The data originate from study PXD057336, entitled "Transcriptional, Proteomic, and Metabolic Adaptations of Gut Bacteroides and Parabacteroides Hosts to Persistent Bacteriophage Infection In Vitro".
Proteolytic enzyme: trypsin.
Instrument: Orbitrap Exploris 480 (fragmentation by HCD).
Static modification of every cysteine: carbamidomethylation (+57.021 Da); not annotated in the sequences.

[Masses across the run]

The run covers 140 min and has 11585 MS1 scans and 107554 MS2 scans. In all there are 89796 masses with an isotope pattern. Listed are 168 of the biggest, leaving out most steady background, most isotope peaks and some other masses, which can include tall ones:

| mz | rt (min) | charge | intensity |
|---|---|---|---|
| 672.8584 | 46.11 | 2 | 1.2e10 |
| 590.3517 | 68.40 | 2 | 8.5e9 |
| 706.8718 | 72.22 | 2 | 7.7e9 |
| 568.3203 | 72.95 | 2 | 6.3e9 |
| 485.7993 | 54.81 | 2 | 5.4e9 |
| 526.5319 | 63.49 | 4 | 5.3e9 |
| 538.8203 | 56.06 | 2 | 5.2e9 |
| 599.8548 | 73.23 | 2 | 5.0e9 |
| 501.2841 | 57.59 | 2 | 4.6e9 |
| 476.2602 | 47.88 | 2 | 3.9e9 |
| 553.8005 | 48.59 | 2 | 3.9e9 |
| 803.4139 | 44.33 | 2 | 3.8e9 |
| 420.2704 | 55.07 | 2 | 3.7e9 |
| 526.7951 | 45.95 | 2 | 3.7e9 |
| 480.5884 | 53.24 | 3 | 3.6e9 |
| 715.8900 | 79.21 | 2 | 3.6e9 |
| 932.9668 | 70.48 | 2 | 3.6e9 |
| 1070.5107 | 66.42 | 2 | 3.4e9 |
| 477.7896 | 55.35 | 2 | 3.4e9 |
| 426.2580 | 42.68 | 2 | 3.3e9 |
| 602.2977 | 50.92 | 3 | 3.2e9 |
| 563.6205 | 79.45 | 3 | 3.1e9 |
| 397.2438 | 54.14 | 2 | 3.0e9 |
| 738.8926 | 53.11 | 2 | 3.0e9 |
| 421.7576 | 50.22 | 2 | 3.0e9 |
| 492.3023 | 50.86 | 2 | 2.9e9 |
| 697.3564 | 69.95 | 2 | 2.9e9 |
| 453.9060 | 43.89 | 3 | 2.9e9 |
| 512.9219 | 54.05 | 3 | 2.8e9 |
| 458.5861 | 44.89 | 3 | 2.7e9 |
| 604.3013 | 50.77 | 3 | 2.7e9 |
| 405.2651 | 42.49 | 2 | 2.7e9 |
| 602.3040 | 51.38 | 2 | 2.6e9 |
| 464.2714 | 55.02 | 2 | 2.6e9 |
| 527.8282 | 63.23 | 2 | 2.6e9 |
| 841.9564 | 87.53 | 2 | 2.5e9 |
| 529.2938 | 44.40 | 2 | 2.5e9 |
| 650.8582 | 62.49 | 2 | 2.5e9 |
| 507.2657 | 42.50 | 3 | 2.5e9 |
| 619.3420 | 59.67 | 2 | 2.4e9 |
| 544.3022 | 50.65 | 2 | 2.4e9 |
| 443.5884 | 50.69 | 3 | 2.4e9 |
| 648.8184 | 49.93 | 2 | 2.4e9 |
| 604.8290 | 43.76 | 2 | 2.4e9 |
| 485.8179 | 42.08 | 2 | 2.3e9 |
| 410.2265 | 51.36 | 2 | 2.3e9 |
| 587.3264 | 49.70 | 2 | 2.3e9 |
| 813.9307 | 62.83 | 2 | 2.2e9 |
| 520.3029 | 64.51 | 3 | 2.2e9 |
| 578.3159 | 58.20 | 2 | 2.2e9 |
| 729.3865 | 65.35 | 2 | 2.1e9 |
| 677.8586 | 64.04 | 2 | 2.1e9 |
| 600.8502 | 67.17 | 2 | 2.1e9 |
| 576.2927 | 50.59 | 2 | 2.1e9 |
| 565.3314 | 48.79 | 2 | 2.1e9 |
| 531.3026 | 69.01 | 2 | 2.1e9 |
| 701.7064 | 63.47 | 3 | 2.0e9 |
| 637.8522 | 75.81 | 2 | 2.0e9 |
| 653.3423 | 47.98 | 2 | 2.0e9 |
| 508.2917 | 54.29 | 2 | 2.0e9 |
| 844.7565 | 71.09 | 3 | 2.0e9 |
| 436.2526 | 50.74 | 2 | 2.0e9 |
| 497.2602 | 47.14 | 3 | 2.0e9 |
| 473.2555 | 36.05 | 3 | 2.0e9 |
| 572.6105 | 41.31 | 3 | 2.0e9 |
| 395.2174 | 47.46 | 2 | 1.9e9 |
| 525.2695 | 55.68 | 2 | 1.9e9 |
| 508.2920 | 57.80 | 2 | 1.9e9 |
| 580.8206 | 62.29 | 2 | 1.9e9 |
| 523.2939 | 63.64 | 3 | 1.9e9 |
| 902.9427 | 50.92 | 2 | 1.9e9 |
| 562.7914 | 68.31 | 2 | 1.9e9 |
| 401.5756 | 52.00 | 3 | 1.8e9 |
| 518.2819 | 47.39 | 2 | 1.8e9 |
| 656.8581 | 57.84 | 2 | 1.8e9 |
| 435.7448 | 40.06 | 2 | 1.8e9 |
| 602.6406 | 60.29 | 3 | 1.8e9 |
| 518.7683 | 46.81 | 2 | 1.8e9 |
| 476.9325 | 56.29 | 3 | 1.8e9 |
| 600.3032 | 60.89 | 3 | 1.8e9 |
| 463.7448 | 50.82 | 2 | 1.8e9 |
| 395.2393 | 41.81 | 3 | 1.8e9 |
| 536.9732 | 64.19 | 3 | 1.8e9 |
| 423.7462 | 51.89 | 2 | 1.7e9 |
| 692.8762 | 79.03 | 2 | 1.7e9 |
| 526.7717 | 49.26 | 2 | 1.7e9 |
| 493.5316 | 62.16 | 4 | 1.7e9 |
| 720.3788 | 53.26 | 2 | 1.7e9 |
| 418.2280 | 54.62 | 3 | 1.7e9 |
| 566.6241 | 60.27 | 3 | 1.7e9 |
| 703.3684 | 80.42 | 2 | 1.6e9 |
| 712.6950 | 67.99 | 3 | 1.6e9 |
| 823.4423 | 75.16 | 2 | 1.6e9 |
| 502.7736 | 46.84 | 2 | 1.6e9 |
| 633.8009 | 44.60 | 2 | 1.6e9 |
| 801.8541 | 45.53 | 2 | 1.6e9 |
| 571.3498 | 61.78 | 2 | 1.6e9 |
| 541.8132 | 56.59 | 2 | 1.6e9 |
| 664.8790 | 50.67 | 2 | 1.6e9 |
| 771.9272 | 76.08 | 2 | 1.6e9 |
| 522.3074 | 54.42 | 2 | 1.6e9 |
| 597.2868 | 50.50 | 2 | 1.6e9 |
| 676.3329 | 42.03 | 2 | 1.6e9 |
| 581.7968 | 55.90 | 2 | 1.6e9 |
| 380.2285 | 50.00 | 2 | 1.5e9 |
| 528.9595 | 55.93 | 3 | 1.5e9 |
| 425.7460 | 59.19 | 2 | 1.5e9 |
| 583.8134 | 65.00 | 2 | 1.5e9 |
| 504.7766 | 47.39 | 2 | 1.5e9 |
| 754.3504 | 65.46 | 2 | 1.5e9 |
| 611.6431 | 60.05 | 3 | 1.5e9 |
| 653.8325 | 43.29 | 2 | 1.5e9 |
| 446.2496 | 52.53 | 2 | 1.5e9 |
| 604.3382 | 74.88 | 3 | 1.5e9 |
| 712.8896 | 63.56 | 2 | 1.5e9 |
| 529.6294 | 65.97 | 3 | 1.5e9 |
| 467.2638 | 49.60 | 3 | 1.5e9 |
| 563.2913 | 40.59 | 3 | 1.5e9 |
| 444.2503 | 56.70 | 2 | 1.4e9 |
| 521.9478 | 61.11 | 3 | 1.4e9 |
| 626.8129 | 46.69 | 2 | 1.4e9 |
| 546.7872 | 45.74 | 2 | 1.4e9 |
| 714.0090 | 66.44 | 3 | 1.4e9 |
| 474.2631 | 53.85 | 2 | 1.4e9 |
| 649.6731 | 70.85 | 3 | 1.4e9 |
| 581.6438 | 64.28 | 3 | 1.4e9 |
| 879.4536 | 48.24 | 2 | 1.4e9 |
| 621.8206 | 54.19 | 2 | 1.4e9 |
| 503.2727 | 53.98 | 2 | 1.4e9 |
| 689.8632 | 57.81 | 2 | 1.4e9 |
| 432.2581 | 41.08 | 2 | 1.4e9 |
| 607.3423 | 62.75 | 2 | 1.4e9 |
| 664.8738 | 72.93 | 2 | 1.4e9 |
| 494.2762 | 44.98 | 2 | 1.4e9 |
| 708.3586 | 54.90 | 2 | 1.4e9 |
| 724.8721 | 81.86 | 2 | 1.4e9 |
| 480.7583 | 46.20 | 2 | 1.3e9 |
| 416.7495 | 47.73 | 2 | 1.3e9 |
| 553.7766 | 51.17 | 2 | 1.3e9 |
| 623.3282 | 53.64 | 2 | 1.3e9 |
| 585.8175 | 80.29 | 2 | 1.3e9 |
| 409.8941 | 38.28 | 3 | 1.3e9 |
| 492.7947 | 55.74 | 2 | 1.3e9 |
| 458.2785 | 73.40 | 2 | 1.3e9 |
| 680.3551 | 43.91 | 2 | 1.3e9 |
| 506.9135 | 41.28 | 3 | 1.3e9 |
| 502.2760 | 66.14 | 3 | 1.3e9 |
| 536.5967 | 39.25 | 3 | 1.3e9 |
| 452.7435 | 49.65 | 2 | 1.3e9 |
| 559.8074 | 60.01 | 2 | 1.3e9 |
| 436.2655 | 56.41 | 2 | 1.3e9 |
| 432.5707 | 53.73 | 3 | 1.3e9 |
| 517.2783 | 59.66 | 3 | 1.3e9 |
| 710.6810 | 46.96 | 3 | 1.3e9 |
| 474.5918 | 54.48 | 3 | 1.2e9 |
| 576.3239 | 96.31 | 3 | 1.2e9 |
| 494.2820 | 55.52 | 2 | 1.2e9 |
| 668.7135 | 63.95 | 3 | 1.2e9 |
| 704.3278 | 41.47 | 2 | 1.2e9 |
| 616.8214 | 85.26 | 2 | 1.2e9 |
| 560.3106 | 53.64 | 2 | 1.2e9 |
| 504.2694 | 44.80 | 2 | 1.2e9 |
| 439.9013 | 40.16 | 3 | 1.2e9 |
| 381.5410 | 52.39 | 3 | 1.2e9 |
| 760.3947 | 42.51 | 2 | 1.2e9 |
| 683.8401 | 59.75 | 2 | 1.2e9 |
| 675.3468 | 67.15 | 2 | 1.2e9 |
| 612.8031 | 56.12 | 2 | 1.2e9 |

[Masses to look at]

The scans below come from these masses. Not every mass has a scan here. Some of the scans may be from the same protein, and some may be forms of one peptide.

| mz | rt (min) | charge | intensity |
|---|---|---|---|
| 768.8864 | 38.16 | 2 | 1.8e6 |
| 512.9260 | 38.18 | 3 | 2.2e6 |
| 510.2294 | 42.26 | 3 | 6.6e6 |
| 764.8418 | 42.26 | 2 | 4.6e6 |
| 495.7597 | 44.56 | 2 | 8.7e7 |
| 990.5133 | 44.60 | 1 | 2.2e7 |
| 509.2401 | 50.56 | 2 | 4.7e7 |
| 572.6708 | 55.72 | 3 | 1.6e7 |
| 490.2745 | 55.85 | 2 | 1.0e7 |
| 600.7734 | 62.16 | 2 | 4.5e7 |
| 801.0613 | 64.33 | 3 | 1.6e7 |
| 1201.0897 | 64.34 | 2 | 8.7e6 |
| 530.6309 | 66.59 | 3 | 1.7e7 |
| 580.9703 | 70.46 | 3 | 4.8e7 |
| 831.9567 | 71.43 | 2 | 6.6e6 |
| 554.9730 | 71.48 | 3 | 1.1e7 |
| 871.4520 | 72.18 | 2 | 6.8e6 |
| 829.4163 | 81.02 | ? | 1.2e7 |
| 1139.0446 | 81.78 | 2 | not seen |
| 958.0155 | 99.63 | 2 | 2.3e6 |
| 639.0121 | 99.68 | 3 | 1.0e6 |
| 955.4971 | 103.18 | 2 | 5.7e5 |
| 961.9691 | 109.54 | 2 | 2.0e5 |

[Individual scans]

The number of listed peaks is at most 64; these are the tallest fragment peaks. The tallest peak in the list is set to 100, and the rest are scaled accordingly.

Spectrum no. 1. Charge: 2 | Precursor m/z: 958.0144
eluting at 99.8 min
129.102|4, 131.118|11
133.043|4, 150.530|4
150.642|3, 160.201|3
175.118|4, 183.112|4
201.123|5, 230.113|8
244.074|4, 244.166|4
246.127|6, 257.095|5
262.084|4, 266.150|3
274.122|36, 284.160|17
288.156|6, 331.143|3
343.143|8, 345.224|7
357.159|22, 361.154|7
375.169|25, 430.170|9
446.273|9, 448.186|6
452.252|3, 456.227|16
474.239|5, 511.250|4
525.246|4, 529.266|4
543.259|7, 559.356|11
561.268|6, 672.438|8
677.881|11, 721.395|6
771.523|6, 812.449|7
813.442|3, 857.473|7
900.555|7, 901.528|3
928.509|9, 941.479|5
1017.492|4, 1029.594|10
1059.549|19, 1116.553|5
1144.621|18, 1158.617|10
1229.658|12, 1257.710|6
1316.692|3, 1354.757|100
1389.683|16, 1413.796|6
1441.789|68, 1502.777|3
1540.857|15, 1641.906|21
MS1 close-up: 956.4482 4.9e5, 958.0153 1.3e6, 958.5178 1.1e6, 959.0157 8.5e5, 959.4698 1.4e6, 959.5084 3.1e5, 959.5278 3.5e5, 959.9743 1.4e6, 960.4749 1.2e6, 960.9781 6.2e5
Matched peaks:
175.118	y1+ +R
345.224	y3+ +GI
446.273	y4+ +T
559.356	y5+ +L
672.438	y6+ +I
900.555	y8+ +EV
1029.594	y9+ +E
1144.621	y10+ +D
1257.710	y11+ +I
1354.757	y12+ +P
677.881	y12++
1441.789	y13+ +S
721.395	y13++
1540.857	y14+ +V
1641.906	y15+ +T
274.122	b2+ +IC
375.169	b3+ +T
474.239	b4+ +V
561.268	b5+ +S
812.449	y15-H2O++
357.159	b3-H2O+
456.227	b4-H2O+
543.259	b5-H2O+
246.127	a2+
183.112	internal TV-H2O
201.123	internal TV
244.074	internal CT-H2O
262.084	internal CT
266.150	internal VSP-H2O
284.160	internal VSP
288.156	internal TVS
343.143	internal CTV-H2O
361.154	internal CTV
448.186	internal CTVS
133.043	imm C(cam)
First choice: ICTVSPIDEEVILTGIR
Assignment confidence: 99%
Also possible: none
From: PIN domain-containing protein (F3B37_06445, A0A642CX04, Bacteroides intestinalis)

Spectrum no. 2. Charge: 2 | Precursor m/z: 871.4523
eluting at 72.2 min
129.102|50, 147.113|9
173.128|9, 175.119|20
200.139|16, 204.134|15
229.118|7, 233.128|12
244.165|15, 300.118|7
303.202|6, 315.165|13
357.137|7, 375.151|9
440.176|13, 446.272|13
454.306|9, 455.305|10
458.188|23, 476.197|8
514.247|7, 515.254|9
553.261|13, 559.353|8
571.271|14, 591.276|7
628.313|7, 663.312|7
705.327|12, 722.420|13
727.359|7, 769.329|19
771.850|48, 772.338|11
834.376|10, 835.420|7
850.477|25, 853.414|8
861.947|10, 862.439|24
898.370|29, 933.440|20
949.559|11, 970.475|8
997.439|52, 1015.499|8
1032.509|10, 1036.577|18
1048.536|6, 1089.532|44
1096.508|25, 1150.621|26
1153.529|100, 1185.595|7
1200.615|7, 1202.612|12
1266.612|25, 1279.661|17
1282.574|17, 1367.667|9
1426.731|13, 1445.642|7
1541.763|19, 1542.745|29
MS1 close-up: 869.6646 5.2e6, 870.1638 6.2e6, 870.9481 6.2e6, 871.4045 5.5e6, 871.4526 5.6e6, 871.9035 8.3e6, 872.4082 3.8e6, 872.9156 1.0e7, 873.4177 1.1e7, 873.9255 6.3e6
Matched peaks:
175.119	y1+ +R
446.272	y4+ +SAL
559.353	y5+ +L
722.420	y6+ +Y
850.477	y7+ +Q
1036.577	y9+ +SV
1150.621	y10+ +N
1279.661	y11+ +E
1426.731	y12+ +F
1541.763	y13+ +D
200.139	b2+ +AK
315.165	b3+ +D
591.276	b5+ +FE
705.327	b6+ +N
861.947	precursor-H2O++
862.439	precursor-NH3++
First choice: AKDFENSVQYLSALR selected as M+1
Assignment confidence: 99%
Also possible: none
From: PIN domain-containing protein (F3B37_06445, A0A642CX04, Bacteroides intestinalis)

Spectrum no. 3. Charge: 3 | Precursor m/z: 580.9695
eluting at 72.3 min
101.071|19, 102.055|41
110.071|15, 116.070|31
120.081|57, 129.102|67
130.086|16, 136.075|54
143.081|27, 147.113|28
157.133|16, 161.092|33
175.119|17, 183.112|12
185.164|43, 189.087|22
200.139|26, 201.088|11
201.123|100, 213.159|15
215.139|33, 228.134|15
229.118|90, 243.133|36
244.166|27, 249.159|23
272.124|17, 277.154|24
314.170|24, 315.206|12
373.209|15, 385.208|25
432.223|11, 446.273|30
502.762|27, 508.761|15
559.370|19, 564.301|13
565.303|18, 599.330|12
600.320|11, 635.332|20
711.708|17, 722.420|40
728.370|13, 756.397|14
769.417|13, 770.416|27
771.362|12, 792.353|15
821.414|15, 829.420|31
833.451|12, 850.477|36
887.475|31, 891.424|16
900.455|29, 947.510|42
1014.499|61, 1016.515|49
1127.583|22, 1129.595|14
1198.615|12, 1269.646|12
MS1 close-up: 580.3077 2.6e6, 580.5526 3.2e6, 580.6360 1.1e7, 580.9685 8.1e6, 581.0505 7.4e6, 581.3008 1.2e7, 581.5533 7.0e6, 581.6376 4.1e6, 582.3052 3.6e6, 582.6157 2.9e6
Matched peaks:
175.119	y1+ +R
446.273	y4+ +SAL
722.420	y6+ +YL
850.477	y7+ +Q
200.139	b2+ +AK
792.353	b7+
891.424	b8+ +V
833.451	y7-NH3+
183.112	b2-NH3+
101.071	imm Q
102.055	imm E
120.081	imm F
136.075	imm Y
First choice: AKDFENSVQYLSALR
Assignment confidence: 90%
Also possible: none
From: PIN domain-containing protein (F3B37_06445, A0A642CX04, Bacteroides intestinalis)
Probably co-isolated: VELEAAINATEFHAPK (3+, m/z 580.64): y1+ 147.113, b2+ 229.118, y2+ 244.166, y5+ 599.330, y6+ 728.370, y7+ 829.420, y8+ 900.455, y9+ 1014.499, y10+ 1127.583, y11+ 1198.615

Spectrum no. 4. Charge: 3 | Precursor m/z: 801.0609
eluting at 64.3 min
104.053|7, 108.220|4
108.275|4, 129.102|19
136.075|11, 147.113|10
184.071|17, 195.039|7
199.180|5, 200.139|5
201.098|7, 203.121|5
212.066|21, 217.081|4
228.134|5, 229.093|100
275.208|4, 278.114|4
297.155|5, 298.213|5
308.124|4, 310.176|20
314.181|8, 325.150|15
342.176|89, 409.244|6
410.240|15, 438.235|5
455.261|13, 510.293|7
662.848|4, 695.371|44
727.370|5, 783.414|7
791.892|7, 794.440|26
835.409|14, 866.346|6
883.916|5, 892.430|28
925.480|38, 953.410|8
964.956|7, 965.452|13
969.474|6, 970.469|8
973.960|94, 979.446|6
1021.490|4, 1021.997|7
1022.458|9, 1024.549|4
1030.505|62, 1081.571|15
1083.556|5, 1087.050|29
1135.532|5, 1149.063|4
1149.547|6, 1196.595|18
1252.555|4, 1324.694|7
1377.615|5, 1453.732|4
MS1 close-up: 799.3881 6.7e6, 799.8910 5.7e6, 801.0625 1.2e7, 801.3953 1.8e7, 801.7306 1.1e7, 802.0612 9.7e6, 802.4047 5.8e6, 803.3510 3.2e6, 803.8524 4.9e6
Matched peaks:
147.113	y1+ +K
310.176	y2+ +Y
409.244	y3+ +V
510.293	y4+ +T
695.371	y6+ +GQ
794.440	y7+ +V
925.480	y8+ +M
1024.549	y9+ +V
1081.571	y10+ +G
1196.595	y11+ +D
1324.694	y12+ +K
662.848	y12++
1453.732	y13+ +E
727.370	y13++
791.892	y14++ +E
835.409	y15++ +S
892.430	y16++ +N
973.960	y17++ +Y
1030.505	y18++ +I
1087.050	y19++ +L
229.093	b2+ +NN
342.176	b3+ +L
455.261	b4+ +I
1377.615	b12+
129.102	y1-H2O+
883.916	y16-NH3++
964.956	y17-H2O++
965.452	y17-NH3++
1021.490	y18-H2O++
1021.997	y18-NH3++
212.066	b2-NH3+
325.150	b3-NH3+
438.235	b4-NH3+
201.098	a2+
314.181	a3+
200.139	internal NL-CO
217.081	internal SE
228.134	internal NL
278.114	internal YN
104.053	imm M
136.075	imm Y
First choice: NNLIYNSEEKDGVMVGQTVYK
Assignment confidence: 99%
Also possible: none
From: DUF3836 domain-containing protein (EAJ06_05675, A0A4Q5HH76, Bacteroides intestinalis)

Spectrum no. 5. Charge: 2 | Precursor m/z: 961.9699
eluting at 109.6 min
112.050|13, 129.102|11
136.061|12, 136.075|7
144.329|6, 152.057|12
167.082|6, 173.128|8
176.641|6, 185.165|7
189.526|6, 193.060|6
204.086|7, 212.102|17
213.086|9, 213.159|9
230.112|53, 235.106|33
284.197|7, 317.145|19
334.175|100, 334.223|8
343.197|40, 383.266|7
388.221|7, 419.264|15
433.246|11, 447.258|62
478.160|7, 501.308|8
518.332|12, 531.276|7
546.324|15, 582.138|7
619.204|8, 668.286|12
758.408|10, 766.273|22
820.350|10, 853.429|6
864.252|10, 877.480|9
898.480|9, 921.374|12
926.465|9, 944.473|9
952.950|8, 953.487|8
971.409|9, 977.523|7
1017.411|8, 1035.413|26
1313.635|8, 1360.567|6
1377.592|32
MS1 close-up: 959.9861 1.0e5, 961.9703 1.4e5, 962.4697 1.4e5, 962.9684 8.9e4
Matched peaks:
343.197	y3+ +PNL
820.350	y7+
1377.592	y12+
235.106	b2+ +AY
334.175	b3+ +V
447.258	b4+ +L
546.324	b5+ +V
1360.567	y12-NH3+
419.264	a4+
518.332	a5+
952.950	precursor-H2O++
478.160	internal TM(+15.99)DN
136.075	imm Y
First choice: AYVLVPEMTVTM(+15.99)DNPNL
Assignment confidence: 70%
Also possible: AYVLVPEM(+15.99)TVTMDNPNL (10%)
From: DUF3836 domain-containing protein (EAJ06_05675, A0A4Q5HH76, Bacteroides intestinalis), if the peptide is right

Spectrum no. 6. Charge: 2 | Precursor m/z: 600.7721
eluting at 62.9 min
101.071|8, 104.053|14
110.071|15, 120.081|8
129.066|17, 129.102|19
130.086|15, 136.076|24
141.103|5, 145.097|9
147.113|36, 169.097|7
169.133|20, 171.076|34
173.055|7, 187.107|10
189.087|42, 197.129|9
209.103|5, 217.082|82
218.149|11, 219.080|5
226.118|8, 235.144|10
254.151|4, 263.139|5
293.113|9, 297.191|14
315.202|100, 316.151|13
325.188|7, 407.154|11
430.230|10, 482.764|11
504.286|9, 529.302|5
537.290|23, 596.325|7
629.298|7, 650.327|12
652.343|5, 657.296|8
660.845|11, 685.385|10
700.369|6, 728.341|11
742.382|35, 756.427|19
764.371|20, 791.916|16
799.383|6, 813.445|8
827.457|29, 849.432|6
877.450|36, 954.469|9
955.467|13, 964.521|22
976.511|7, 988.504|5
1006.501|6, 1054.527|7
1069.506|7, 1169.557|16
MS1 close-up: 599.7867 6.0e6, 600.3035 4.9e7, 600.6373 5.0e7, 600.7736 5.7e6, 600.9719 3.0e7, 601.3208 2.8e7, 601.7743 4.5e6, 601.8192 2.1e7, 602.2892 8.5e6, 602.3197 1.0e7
Matched peaks:
147.113	y1+ +K
954.469	y9+
1069.506	y10+ +D
129.102	y1-H2O+
130.086	y1-NH3+
219.080	a2+
104.053	imm M
136.076	imm Y
First choice: MDGGTLANYMK
Assignment confidence: 90%
Also possible: none
From: DUF3836 domain-containing protein (EAJ06_05675, A0A4Q5HH76, Bacteroides intestinalis)
Probably co-isolated: TDVYENLHAAGVVDPAK (3+, m/z 600.30): b2+ 217.082, y2+ 218.149, y3+ 315.202, b3+ 316.151, y4+ 430.230, y5+ 529.302, y7+ 685.385, y8+ 756.427, y9+ 827.457, y10+ 964.521

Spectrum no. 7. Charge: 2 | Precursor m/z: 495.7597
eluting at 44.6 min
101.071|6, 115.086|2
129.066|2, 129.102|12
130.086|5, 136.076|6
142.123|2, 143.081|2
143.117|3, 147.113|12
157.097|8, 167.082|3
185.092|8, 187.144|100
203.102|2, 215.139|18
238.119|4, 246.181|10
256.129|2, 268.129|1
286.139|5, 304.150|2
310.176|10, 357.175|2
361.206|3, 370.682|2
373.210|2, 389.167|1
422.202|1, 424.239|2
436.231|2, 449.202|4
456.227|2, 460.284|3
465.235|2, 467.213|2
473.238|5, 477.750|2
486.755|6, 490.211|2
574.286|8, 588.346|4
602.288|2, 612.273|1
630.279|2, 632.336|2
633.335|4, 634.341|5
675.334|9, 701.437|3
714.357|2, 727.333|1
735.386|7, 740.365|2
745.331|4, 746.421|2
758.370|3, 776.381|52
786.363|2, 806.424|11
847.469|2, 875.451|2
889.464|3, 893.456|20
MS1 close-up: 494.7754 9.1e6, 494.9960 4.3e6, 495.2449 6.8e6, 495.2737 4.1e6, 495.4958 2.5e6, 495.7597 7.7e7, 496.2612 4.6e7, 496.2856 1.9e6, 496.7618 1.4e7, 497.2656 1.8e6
Matched peaks:
147.113	y1+ +K
310.176	y2+ +Y
473.238	y3+ +Y
574.286	y4+ +T
675.334	y5+ +T
776.381	y6+ +T
889.464	y7+ +L
215.139	b2+ +TL
129.102	y1-H2O+
130.086	y1-NH3+
758.370	y6-H2O+
436.231	y7-H2O++
187.144	a2+
486.755	precursor-H2O++
185.092	internal TT-H2O
203.102	internal TT
286.139	internal TTT-H2O
304.150	internal TTT
467.213	internal TTTY
136.076	imm Y
First choice: TLTTTYYK
Assignment confidence: 99%
Also possible: none
From: DUF3836 domain-containing protein (EAJ06_05675, A0A4Q5HH76, Bacteroides intestinalis)

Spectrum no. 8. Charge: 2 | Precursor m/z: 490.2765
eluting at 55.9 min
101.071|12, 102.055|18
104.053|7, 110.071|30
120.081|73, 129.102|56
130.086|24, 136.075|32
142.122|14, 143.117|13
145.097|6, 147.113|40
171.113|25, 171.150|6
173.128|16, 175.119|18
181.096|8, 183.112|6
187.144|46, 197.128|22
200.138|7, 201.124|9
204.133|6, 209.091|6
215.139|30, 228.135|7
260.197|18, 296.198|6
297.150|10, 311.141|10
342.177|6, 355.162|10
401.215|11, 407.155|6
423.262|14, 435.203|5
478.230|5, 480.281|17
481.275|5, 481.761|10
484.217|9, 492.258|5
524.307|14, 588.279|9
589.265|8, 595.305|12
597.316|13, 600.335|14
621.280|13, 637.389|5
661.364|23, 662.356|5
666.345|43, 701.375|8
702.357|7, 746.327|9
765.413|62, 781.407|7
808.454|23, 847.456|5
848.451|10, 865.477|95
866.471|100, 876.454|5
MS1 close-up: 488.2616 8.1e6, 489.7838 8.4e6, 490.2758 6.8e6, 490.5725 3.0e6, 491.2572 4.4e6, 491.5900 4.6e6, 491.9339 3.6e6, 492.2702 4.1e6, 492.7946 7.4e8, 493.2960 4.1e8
Matched peaks:
147.113	y1+ +K
260.197	y2+ +I
423.262	y3+ +Y
480.281	y4+ +G
595.305	y5+ +D
666.345	y6+ +A
765.413	y7+ +V
215.139	b2+ +IT
129.102	y1-H2O+
130.086	y1-NH3+
848.451	y8-H2O+
197.128	b2-H2O+
296.198	b3-H2O+
187.144	a2+
481.275	precursor-H2O++
481.761	precursor-NH3++
173.128	internal TV-CO
183.112	internal TV-H2O
201.124	internal TV
407.155	internal ADGY
136.075	imm Y
First choice: ITVADGYIK
Assignment confidence: 99%
Also possible: none
From: DUF4988 domain-containing protein (F3B37_20395, A0A642DDX8, Bacteroides intestinalis)
Probably co-isolated: IGGNLTYLK (2+, m/z 489.78): b2+ 171.113, b3+ 228.135, b4+ 342.177, y4+ 524.307, y5+ 637.389, y7+ 808.454, y8+ 865.477

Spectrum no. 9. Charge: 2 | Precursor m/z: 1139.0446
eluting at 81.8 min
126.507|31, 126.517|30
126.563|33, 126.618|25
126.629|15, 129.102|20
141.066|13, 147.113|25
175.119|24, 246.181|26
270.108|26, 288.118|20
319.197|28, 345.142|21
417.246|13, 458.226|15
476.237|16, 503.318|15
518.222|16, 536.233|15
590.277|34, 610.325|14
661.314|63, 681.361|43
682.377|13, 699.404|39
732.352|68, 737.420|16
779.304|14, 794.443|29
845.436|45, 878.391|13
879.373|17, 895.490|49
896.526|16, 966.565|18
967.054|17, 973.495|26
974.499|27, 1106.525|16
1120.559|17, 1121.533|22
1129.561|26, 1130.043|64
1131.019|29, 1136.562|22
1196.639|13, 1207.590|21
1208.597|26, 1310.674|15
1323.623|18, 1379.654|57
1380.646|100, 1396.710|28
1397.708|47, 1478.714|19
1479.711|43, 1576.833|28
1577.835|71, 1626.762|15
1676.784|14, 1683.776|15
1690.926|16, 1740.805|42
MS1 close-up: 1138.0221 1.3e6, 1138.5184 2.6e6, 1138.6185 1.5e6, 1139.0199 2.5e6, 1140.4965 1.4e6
Matched peaks:
147.113	y1+ +K
319.197	y3+ +AT
503.318	y5+ +AI
737.420	y7+ +AY
1310.674	y13+
1397.708	y14+ +S
1740.805	y17+ +DDI
536.233	b5+
879.373	b8+ +DDI
129.102	y1-H2O+
1380.646	y14-NH3+
518.222	b5-H2O+
First choice: EGVSYDDISN(+0.98)SNSGIAYAIATK selected as M+1
Assignment confidence: 30%
Also possible: EGVSYDDISNSN(+0.98)SGIAYAIATK selected as M+1 (20%); EGVSYDDISNSNSGIAYAIATK selected as M+2 (20%)
From: DUF4988 domain-containing protein (F3B37_20395, A0A642DDX8, Bacteroides intestinalis), if the peptide is right

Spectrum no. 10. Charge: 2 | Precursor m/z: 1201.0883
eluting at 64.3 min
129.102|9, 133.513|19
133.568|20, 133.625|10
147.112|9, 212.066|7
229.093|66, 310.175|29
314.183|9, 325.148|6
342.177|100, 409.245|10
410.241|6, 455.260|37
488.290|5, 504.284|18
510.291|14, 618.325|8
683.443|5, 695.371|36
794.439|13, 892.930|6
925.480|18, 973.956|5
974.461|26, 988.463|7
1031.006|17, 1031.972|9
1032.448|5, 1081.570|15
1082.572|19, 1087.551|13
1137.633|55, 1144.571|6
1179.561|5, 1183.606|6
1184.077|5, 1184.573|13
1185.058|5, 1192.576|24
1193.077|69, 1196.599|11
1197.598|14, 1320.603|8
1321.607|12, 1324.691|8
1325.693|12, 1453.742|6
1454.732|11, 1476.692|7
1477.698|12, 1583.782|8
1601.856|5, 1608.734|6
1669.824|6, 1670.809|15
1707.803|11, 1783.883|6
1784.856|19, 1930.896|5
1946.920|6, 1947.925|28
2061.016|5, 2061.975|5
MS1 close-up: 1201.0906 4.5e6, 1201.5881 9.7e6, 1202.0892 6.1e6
Same neutral mass as scan 4, at another charge and at about the same time. Shared peaks include scan 4's y6+, y7+, y8+, y10+, y11+, y12+, y13+ and y17++.
Matched peaks:
147.112	y1+ +K
310.175	y2+ +Y
409.245	y3+ +V
510.291	y4+ +T
695.371	y6+ +GQ
794.439	y7+ +V
925.480	y8+ +M
1081.570	y10+ +GV
1196.599	y11+ +D
1324.691	y12+ +K
1453.742	y13+ +E
1946.920	y17+
973.956	y17++
229.093	b2+ +NN
342.177	b3+ +L
455.260	b4+ +I
618.325	b5+ +Y
1320.603	b11+
1476.692	b13+ +GV
129.102	y1-H2O+
1179.561	y11-NH3+
212.066	b2-NH3+
325.148	b3-NH3+
988.463	b18-NH3++
314.183	a3+
1192.576	precursor-NH3++
504.284	internal NLIY
1082.572	y10+ isotope
1197.598	y11+ isotope
1321.607	b11+ isotope
1325.693	y12+ isotope
1477.698	b13+ isotope
First choice: NNLIYNSEEKDGVMVGQTVYK
Assignment confidence: 99%
Also possible: none
From: DUF3836 domain-containing protein (EAJ06_05675, A0A4Q5HH76, Bacteroides intestinalis)

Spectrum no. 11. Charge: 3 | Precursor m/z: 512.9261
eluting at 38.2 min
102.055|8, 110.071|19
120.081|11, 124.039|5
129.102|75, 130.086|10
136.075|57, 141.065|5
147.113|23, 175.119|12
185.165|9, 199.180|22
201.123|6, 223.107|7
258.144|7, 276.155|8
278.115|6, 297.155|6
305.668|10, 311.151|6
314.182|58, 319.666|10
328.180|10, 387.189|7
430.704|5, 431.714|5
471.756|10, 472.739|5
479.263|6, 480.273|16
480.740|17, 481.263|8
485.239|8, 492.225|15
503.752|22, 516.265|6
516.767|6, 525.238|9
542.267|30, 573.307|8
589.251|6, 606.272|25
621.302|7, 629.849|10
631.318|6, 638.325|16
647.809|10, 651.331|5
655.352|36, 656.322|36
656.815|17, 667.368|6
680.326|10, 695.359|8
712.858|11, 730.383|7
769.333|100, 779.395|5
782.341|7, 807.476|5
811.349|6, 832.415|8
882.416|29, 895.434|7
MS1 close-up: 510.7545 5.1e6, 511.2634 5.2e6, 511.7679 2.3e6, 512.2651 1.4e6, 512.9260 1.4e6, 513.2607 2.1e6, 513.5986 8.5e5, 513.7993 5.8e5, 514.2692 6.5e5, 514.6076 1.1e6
Matched peaks:
147.113	y1+ +K
276.155	y2+ +E
492.225	y4+ +SE
606.272	y5+ +N
769.333	y6+ +Y
882.416	y7+ +I
314.182	b3+ +ANK
542.267	b5+ +NN
655.352	b6+ +L
328.180	b6++
631.318	b11++
129.102	y1-H2O+
130.086	y1-NH3+
258.144	y2-H2O+
387.189	y3-H2O+
589.251	y5-NH3+
297.155	b3-NH3+
525.238	b5-NH3+
638.325	b6-NH3+
319.666	b6-NH3++
278.115	internal YN
102.055	imm E
136.075	imm Y
First choice: ANKNNLIYNSEEK
Assignment confidence: 99%
Also possible: none
From: DUF3836 domain-containing protein (EAJ06_05675, A0A4Q5HH76, Bacteroides intestinalis)

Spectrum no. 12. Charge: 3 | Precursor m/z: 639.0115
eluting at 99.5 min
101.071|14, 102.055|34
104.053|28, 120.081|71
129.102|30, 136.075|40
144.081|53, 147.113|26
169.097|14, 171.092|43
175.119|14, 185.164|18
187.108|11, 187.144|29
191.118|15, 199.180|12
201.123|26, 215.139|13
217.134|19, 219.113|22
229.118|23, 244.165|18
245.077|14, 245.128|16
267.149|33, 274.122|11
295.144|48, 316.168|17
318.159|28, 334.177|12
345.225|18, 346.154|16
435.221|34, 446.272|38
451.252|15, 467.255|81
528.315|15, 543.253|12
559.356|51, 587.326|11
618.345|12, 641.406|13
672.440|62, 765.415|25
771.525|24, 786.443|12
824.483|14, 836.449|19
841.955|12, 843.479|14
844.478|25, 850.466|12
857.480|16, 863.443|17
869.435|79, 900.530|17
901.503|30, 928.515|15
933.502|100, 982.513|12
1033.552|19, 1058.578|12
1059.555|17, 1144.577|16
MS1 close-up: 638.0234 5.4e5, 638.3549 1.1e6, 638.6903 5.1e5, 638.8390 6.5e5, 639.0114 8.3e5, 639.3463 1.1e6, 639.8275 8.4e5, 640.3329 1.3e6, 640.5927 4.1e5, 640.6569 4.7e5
The same neutral mass as scan 1, at another charge and at about the same time. Recurring here: that scan's b2+, y1+, y3+, y4+, y5+ and y6+.
Matched peaks:
175.119	y1+ +R
345.225	y3+ +GI
446.272	y4+ +T
559.356	y5+ +L
672.440	y6+ +I
274.122	b2+ +IC
102.055	imm E
First choice: ICTVSPIDEEVILTGIR
Assignment confidence: 90%
Also possible: none
From: PIN domain-containing protein (F3B37_06445, A0A642CX04, Bacteroides intestinalis)

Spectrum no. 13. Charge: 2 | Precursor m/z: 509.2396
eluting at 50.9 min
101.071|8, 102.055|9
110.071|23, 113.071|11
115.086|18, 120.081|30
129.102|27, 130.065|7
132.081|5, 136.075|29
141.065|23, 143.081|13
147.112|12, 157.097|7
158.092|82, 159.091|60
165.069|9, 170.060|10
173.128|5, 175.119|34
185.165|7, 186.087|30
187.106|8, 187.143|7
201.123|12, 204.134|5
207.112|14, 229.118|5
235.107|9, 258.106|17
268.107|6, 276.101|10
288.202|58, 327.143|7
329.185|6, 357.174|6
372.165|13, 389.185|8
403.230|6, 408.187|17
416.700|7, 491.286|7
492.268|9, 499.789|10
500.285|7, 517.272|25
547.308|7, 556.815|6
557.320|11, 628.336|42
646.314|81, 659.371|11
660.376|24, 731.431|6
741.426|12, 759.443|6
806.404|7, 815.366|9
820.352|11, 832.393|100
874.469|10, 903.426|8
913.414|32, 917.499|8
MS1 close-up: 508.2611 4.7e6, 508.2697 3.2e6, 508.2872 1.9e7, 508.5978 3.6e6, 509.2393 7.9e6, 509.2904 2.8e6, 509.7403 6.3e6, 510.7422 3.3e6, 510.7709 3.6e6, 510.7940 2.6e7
Matched peaks:
175.119	y1+ +R
288.202	y2+ +L
403.230	y3+ +D
517.272	y4+ +N
646.314	y5+ +E
832.393	y6+ +W
416.700	y6++
903.426	y7+ +A
186.087	b2+ +NA
372.165	b3+ +W
815.366	y6-NH3+
408.187	y6-NH3++
158.092	a2+
201.123	internal DL-CO
229.118	internal DL
102.055	imm E
159.091	imm W
First choice: NAWENDLR
Assignment confidence: 99%
Also possible: none
From: DUF3836 domain-containing protein (EAJ06_05675, A0A4Q5HH76, Bacteroides intestinalis)

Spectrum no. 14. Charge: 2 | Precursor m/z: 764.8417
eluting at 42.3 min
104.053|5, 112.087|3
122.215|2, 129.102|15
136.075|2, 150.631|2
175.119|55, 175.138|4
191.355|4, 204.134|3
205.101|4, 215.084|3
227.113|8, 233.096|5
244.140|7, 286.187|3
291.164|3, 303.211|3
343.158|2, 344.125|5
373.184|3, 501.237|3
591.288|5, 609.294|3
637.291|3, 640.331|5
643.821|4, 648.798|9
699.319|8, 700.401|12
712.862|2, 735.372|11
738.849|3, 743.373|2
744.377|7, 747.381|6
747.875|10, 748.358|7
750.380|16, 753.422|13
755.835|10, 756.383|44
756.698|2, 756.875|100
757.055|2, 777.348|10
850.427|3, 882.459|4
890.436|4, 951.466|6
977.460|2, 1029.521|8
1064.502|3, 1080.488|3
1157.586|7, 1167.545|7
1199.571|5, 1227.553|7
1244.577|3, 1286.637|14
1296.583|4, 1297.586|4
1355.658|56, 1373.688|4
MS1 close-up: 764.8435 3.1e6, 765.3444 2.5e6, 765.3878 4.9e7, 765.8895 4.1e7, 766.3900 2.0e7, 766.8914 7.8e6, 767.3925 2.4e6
Matched peaks:
204.134	y2+ +GK
291.164	y3+ +S
591.288	y5+ +WN
850.427	y7+ +MK
951.466	y8+ +T
1167.545	y10+ +SE
1296.583	y11+ +E
648.798	y11++
699.319	y12++ +T
233.096	b2+ +MT
129.102	y1-H2O+
215.084	b2-H2O+
344.125	b3-H2O+
205.101	a2+
755.835	precursor-H2O++
104.053	imm M
1297.586	y11+ isotope
First choice: MTESETMKWNSGK
Assignment confidence: 90%
Also possible: none
From: DUF3836 domain-containing protein (EAJ06_05675, A0A4Q5HH76, Bacteroides intestinalis)
Probably co-isolated: SREQFELSSYKR (2+, m/z 765.39): y1+ 175.119, b2+ 244.140, y2+ 303.211, b3+ 373.184, b4+ 501.237, y6+ 753.422, b6+ 777.348, b7+ 890.436, b9+ 1064.502, y9+ 1157.586, y10+ 1286.637, b11+ 1355.658

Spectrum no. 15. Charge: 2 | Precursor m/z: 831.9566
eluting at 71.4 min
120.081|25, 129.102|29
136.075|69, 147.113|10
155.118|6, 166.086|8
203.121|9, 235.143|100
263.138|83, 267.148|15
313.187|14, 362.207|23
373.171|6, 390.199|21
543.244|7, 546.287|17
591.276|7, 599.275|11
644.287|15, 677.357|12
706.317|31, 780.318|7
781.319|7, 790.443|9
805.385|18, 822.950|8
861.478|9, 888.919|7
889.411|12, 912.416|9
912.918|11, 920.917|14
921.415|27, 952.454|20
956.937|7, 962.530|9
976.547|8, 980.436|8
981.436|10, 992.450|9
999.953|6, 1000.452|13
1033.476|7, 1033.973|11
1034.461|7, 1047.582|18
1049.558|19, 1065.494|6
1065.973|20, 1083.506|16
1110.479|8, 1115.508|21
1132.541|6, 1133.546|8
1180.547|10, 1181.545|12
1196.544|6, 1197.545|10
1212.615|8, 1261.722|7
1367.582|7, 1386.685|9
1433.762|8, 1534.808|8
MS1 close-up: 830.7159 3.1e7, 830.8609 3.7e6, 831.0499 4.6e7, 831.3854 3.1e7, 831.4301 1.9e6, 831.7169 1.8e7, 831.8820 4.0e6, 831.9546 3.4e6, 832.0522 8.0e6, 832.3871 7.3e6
Matched peaks:
976.547	y8+
1047.582	y9+ +A
1261.722	y11+ +TI
1433.762	y13+ +GD
1534.808	y14+ +T
822.950	precursor-H2O++
136.075	imm Y
First choice: KTGDTIAYDTLVLPR
Assignment confidence: 90%
Also possible: none
From: DUF4988 domain-containing protein (F3B37_20395, A0A642DDX8, Bacteroides intestinalis)
Probably co-isolated: YVVM(+15.99)SAPSKDDTPMFVCGVNEK (3+, m/z 830.71): y1+ 147.113, b2+ 263.138, b3+ 362.207, y3+ 390.199, y5+ 546.287, y6+ 706.317, y7+ 805.385, y8+ 952.454, y10+ 1180.547

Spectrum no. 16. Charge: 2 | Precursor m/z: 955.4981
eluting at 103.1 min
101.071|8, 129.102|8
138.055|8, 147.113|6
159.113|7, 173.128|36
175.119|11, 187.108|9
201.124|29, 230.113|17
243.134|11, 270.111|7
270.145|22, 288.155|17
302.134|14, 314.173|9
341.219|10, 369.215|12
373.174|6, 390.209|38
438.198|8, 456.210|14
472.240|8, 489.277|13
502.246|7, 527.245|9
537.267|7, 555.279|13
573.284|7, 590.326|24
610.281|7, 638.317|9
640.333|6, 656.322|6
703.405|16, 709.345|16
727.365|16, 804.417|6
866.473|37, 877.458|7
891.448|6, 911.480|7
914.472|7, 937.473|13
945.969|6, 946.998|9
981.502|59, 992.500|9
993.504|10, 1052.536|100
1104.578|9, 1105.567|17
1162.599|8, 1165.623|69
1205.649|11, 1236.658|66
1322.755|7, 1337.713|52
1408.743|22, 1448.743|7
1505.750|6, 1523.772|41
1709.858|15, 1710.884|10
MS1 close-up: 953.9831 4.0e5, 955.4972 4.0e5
Matched peaks:
175.119	y1+ +R
390.209	y4+ +GAS
489.277	y5+ +V
590.326	y6+ +T
703.405	y7+ +L
866.473	y8+ +Y
981.502	y9+ +D
1052.536	y10+ +A
1165.623	y11+ +L
1236.658	y12+ +A
1337.713	y13+ +T
1408.743	y14+ +A
1523.772	y15+ +D
1709.858	y17+ +SV
201.124	b2+ +TV
288.155	b3+ +S
502.246	b5+ +VD
573.284	b6+ +A
1505.750	y15-H2O+
270.145	b3-H2O+
369.215	b4-H2O+
555.279	b6-H2O+
656.322	b7-H2O+
727.365	b8-H2O+
911.480	b10-H2O+
173.128	a2+
159.113	internal VS-CO
187.108	internal VS
302.134	internal SVD
373.174	internal SVDA
First choice: TVSVDATALADYLTVGASR
Assignment confidence: 99%
Also possible: none
From: DUF4988 domain-containing protein (F3B37_20395, A0A642DDX8, Bacteroides intestinalis)

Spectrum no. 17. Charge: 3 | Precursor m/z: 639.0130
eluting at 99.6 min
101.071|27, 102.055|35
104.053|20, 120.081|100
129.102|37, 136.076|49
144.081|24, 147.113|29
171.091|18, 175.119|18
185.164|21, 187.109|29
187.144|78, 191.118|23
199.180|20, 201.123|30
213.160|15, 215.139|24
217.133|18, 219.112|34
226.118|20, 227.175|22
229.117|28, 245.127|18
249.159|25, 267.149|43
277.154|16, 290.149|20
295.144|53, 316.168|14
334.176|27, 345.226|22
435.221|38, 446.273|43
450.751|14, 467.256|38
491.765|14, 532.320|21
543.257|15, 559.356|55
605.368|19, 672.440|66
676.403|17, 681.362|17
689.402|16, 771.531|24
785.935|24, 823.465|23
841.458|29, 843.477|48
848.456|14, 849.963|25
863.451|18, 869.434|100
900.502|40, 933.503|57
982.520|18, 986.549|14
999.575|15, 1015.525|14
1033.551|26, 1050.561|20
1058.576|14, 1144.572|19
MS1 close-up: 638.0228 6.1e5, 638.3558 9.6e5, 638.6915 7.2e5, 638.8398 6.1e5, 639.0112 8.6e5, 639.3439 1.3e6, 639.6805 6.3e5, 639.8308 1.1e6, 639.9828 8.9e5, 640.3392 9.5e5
Same neutral mass as scan 1, in a different charge state and at about the same time. Recurring here: scan 1's y1+, y3+, y4+, y5+ and y6+.
Matched peaks:
175.119	y1+ +R
345.226	y3+ +GI
446.273	y4+ +T
559.356	y5+ +L
672.440	y6+ +I
543.257	b5-H2O+
102.055	imm E
First choice: ICTVSPIDEEVILTGIR
Assignment confidence: 90%
Also possible: none
From: PIN domain-containing protein (F3B37_06445, A0A642CX04, Bacteroides intestinalis)

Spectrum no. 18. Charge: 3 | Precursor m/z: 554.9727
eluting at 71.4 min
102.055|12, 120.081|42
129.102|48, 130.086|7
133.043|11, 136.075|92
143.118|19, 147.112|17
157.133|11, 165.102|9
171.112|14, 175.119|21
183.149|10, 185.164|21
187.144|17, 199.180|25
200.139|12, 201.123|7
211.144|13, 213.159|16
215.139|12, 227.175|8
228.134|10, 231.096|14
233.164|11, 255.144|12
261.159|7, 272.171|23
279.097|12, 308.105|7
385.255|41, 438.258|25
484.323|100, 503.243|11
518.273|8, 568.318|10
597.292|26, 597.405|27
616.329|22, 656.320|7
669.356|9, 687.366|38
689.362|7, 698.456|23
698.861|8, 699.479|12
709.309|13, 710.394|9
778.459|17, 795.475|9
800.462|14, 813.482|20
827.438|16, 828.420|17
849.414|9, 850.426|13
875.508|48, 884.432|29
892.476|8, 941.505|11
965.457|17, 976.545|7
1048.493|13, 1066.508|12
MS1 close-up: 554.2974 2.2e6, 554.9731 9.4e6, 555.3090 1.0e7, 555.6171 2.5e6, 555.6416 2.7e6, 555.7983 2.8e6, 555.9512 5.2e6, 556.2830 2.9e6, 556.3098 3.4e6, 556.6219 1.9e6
Matched peaks:
175.119	y1+ +R
272.171	y2+ +P
385.255	y3+ +L
484.323	y4+ +V
597.405	y5+ +L
698.456	y6+ +T
813.482	y7+ +D
976.545	y8+ +Y
503.243	b5+
616.329	b6+ +I
687.366	b7+ +A
850.426	b8+ +Y
965.457	b9+ +D
1066.508	b10+ +T
255.144	y2-NH3+
795.475	y7-H2O+
669.356	b7-H2O+
1048.493	b10-H2O+
183.149	internal LP-CO
185.164	internal LV-CO
187.144	internal TI-CO
211.144	internal LP
213.159	internal LV
215.139	internal TI
279.097	internal YD
136.075	imm Y
First choice: KTGDTIAYDTLVLPR
Assignment confidence: 99%
Also possible: none
From: DUF4988 domain-containing protein (F3B37_20395, A0A642DDX8, Bacteroides intestinalis)

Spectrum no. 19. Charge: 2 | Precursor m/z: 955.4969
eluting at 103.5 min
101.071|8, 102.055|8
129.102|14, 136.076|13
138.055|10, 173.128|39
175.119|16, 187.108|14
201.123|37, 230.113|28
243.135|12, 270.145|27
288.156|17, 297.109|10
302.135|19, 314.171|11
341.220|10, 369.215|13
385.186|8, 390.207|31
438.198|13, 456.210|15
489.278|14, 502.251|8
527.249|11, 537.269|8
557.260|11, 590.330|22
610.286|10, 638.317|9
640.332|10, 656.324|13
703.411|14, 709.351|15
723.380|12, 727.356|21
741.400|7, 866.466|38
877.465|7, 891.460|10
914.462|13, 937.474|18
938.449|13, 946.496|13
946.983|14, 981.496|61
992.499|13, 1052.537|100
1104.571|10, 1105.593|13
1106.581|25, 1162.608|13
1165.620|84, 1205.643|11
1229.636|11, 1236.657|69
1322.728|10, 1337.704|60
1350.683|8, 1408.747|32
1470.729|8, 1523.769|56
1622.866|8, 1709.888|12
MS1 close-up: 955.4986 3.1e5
Same precursor as scan 16 and at about the same time. Shared peaks include scan 16's y9+, y10+, y11+, y12+, y13+, y14+, y15+ and y17+.
Matched peaks:
175.119	y1+ +R
390.207	y4+ +GAS
489.278	y5+ +V
590.330	y6+ +T
703.411	y7+ +L
866.466	y8+ +Y
981.496	y9+ +D
1052.537	y10+ +A
1165.620	y11+ +L
1236.657	y12+ +A
1337.704	y13+ +T
1408.747	y14+ +A
1523.769	y15+ +D
1709.888	y17+ +SV
201.123	b2+ +TV
288.156	b3+ +S
502.251	b5+ +VD
270.145	b3-H2O+
369.215	b4-H2O+
656.324	b7-H2O+
727.356	b8-H2O+
173.128	a2+
946.496	precursor-H2O++
946.983	precursor-NH3++
187.108	internal VS
302.135	internal SVD
136.076	imm Y
First choice: TVSVDATALADYLTVGASR
Assignment confidence: 99%
Also possible: none
From: DUF4988 domain-containing protein (F3B37_20395, A0A642DDX8, Bacteroides intestinalis)

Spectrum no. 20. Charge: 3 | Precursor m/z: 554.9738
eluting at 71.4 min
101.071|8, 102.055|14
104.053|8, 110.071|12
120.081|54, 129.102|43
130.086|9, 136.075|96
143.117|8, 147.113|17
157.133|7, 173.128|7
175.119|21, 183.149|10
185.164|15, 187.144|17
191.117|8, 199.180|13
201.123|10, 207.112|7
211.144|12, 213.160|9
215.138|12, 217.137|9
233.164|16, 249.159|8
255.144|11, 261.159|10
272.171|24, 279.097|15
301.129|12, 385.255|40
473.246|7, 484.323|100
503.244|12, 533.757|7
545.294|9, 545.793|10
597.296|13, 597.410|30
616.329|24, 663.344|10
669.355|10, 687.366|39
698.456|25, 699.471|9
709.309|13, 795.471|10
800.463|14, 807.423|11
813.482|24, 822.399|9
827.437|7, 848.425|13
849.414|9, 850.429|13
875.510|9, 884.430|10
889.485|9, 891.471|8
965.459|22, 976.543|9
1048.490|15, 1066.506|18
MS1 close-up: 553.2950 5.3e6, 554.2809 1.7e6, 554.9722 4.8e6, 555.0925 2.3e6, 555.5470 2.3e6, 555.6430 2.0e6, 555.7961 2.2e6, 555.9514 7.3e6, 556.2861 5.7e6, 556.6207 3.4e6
The same precursor as scan 18 and at about the same time. The peaks in common include that scan's y1+, y2+, y3+, y4+, y5+, y6+, y7+ and y8+.
Matched peaks:
175.119	y1+ +R
272.171	y2+ +P
385.255	y3+ +L
484.323	y4+ +V
597.410	y5+ +L
698.456	y6+ +T
813.482	y7+ +D
976.543	y8+ +Y
503.244	b5+
616.329	b6+ +I
687.366	b7+ +A
850.429	b8+ +Y
965.459	b9+ +D
1066.506	b10+ +T
533.757	b10++
255.144	y2-NH3+
795.471	y7-H2O+
669.355	b7-H2O+
1048.490	b10-H2O+
183.149	internal LP-CO
185.164	internal LV-CO
187.144	internal TI-CO
211.144	internal LP
213.160	internal LV
215.138	internal TI
279.097	internal YD
136.075	imm Y
First choice: KTGDTIAYDTLVLPR
Assignment confidence: 99%
Also possible: none
From: DUF4988 domain-containing protein (F3B37_20395, A0A642DDX8, Bacteroides intestinalis)

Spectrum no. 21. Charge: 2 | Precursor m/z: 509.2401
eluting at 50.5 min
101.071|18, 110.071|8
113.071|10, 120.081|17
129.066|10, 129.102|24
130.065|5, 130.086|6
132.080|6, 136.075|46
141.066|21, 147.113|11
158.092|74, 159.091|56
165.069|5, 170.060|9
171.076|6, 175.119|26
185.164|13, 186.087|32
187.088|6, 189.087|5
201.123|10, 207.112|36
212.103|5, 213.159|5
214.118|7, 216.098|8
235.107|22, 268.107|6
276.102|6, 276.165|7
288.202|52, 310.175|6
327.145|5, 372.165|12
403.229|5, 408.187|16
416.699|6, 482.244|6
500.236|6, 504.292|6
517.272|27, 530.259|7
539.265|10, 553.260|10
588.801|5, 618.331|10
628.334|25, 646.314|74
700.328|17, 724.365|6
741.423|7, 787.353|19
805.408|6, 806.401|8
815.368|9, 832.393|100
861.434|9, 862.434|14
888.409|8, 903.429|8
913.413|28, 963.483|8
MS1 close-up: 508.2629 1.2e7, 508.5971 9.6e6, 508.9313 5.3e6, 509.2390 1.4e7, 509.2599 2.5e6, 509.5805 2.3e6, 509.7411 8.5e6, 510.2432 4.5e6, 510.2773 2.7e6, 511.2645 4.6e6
The same precursor as scan 13 and at about the same time. Shared peaks include scan 13's y1+, y2+, y3+, y4+, y5+, y6+, y6++ and y7+.
Matched peaks:
175.119	y1+ +R
288.202	y2+ +L
403.229	y3+ +D
517.272	y4+ +N
646.314	y5+ +E
832.393	y6+ +W
416.699	y6++
903.429	y7+ +A
186.087	b2+ +NA
372.165	b3+ +W
815.368	y6-NH3+
408.187	y6-NH3++
158.092	a2+
500.236	precursor-H2O++
159.091	imm W
First choice: NAWENDLR
Assignment confidence: 99%
Also possible: none
From: DUF3836 domain-containing protein (EAJ06_05675, A0A4Q5HH76, Bacteroides intestinalis)

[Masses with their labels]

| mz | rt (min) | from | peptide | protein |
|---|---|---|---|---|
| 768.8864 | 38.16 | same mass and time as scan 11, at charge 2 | ANKNNLIYNSEEK | DUF3836 domain-containing protein (A0A4Q5HH76) |
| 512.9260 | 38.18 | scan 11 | ANKNNLIYNSEEK | DUF3836 domain-containing protein (A0A4Q5HH76) |
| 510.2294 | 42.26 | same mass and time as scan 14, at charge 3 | MTESETMKWNSGK | DUF3836 domain-containing protein (A0A4Q5HH76) |
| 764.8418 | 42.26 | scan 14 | MTESETMKWNSGK | DUF3836 domain-containing protein (A0A4Q5HH76) |
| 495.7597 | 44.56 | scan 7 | TLTTTYYK | DUF3836 domain-containing protein (A0A4Q5HH76) |
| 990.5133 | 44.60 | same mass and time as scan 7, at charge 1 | TLTTTYYK | DUF3836 domain-containing protein (A0A4Q5HH76) |
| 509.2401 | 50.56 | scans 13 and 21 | NAWENDLR | DUF3836 domain-containing protein (A0A4Q5HH76) |
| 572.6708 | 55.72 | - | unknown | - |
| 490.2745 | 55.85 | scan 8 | ITVADGYIK | DUF4988 domain-containing protein (A0A642DDX8) |
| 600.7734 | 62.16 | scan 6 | MDGGTLANYMK | DUF3836 domain-containing protein (A0A4Q5HH76) |
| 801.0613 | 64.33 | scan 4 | NNLIYNSEEKDGVMVGQTVYK | DUF3836 domain-containing protein (A0A4Q5HH76) |
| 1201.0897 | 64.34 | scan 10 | NNLIYNSEEKDGVMVGQTVYK | DUF3836 domain-containing protein (A0A4Q5HH76) |
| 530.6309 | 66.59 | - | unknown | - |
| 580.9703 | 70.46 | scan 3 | AKDFENSVQYLSALR | PIN domain-containing protein (A0A642CX04) |
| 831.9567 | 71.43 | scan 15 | KTGDTIAYDTLVLPR | DUF4988 domain-containing protein (A0A642DDX8) |
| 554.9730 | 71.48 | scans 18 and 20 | KTGDTIAYDTLVLPR | DUF4988 domain-containing protein (A0A642DDX8) |
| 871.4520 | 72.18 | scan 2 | AKDFENSVQYLSALR selected as M+1 | PIN domain-containing protein (A0A642CX04) |
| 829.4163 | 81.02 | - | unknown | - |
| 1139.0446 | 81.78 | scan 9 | EGVSYDDISN(+0.98)SNSGIAYAIATK selected as M+1 (only a guess) | DUF4988 domain-containing protein (A0A642DDX8), if the peptide is right |
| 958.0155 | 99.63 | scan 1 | ICTVSPIDEEVILTGIR | PIN domain-containing protein (A0A642CX04) |
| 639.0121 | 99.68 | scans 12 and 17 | ICTVSPIDEEVILTGIR | PIN domain-containing protein (A0A642CX04) |
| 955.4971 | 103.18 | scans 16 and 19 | TVSVDATALADYLTVGASR | DUF4988 domain-containing protein (A0A642DDX8) |
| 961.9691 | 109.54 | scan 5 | AYVLVPEMTVTM(+15.99)DNPNL (uncertain) | DUF3836 domain-containing protein (A0A4Q5HH76), if the peptide is right |

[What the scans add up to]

- Scans 1, 2, 3, 12 and 17: 2 peptides of PIN domain-containing protein (F3B37_06445, A0A642CX04, Bacteroides intestinalis). These scans cover residues 77-93 and 96-110 of its 142 residues.
- Scans 4, 6, 7, 10, 11, 13, 14 and 21: 6 peptides of DUF3836 domain-containing protein (EAJ06_05675, A0A4Q5HH76, Bacteroides intestinalis). These scans cover residues 26-60, 71-91 and 100-107 of its 130 residues. Scan 5 may belong here too.
- Scans 8, 15, 16, 18, 19 and 20: 3 peptides of DUF4988 domain-containing protein (F3B37_20395, A0A642DDX8, Bacteroides intestinalis). These scans cover residues 104-112, 194-208 and 479-497 of its 824 residues. Scan 9 may belong here too.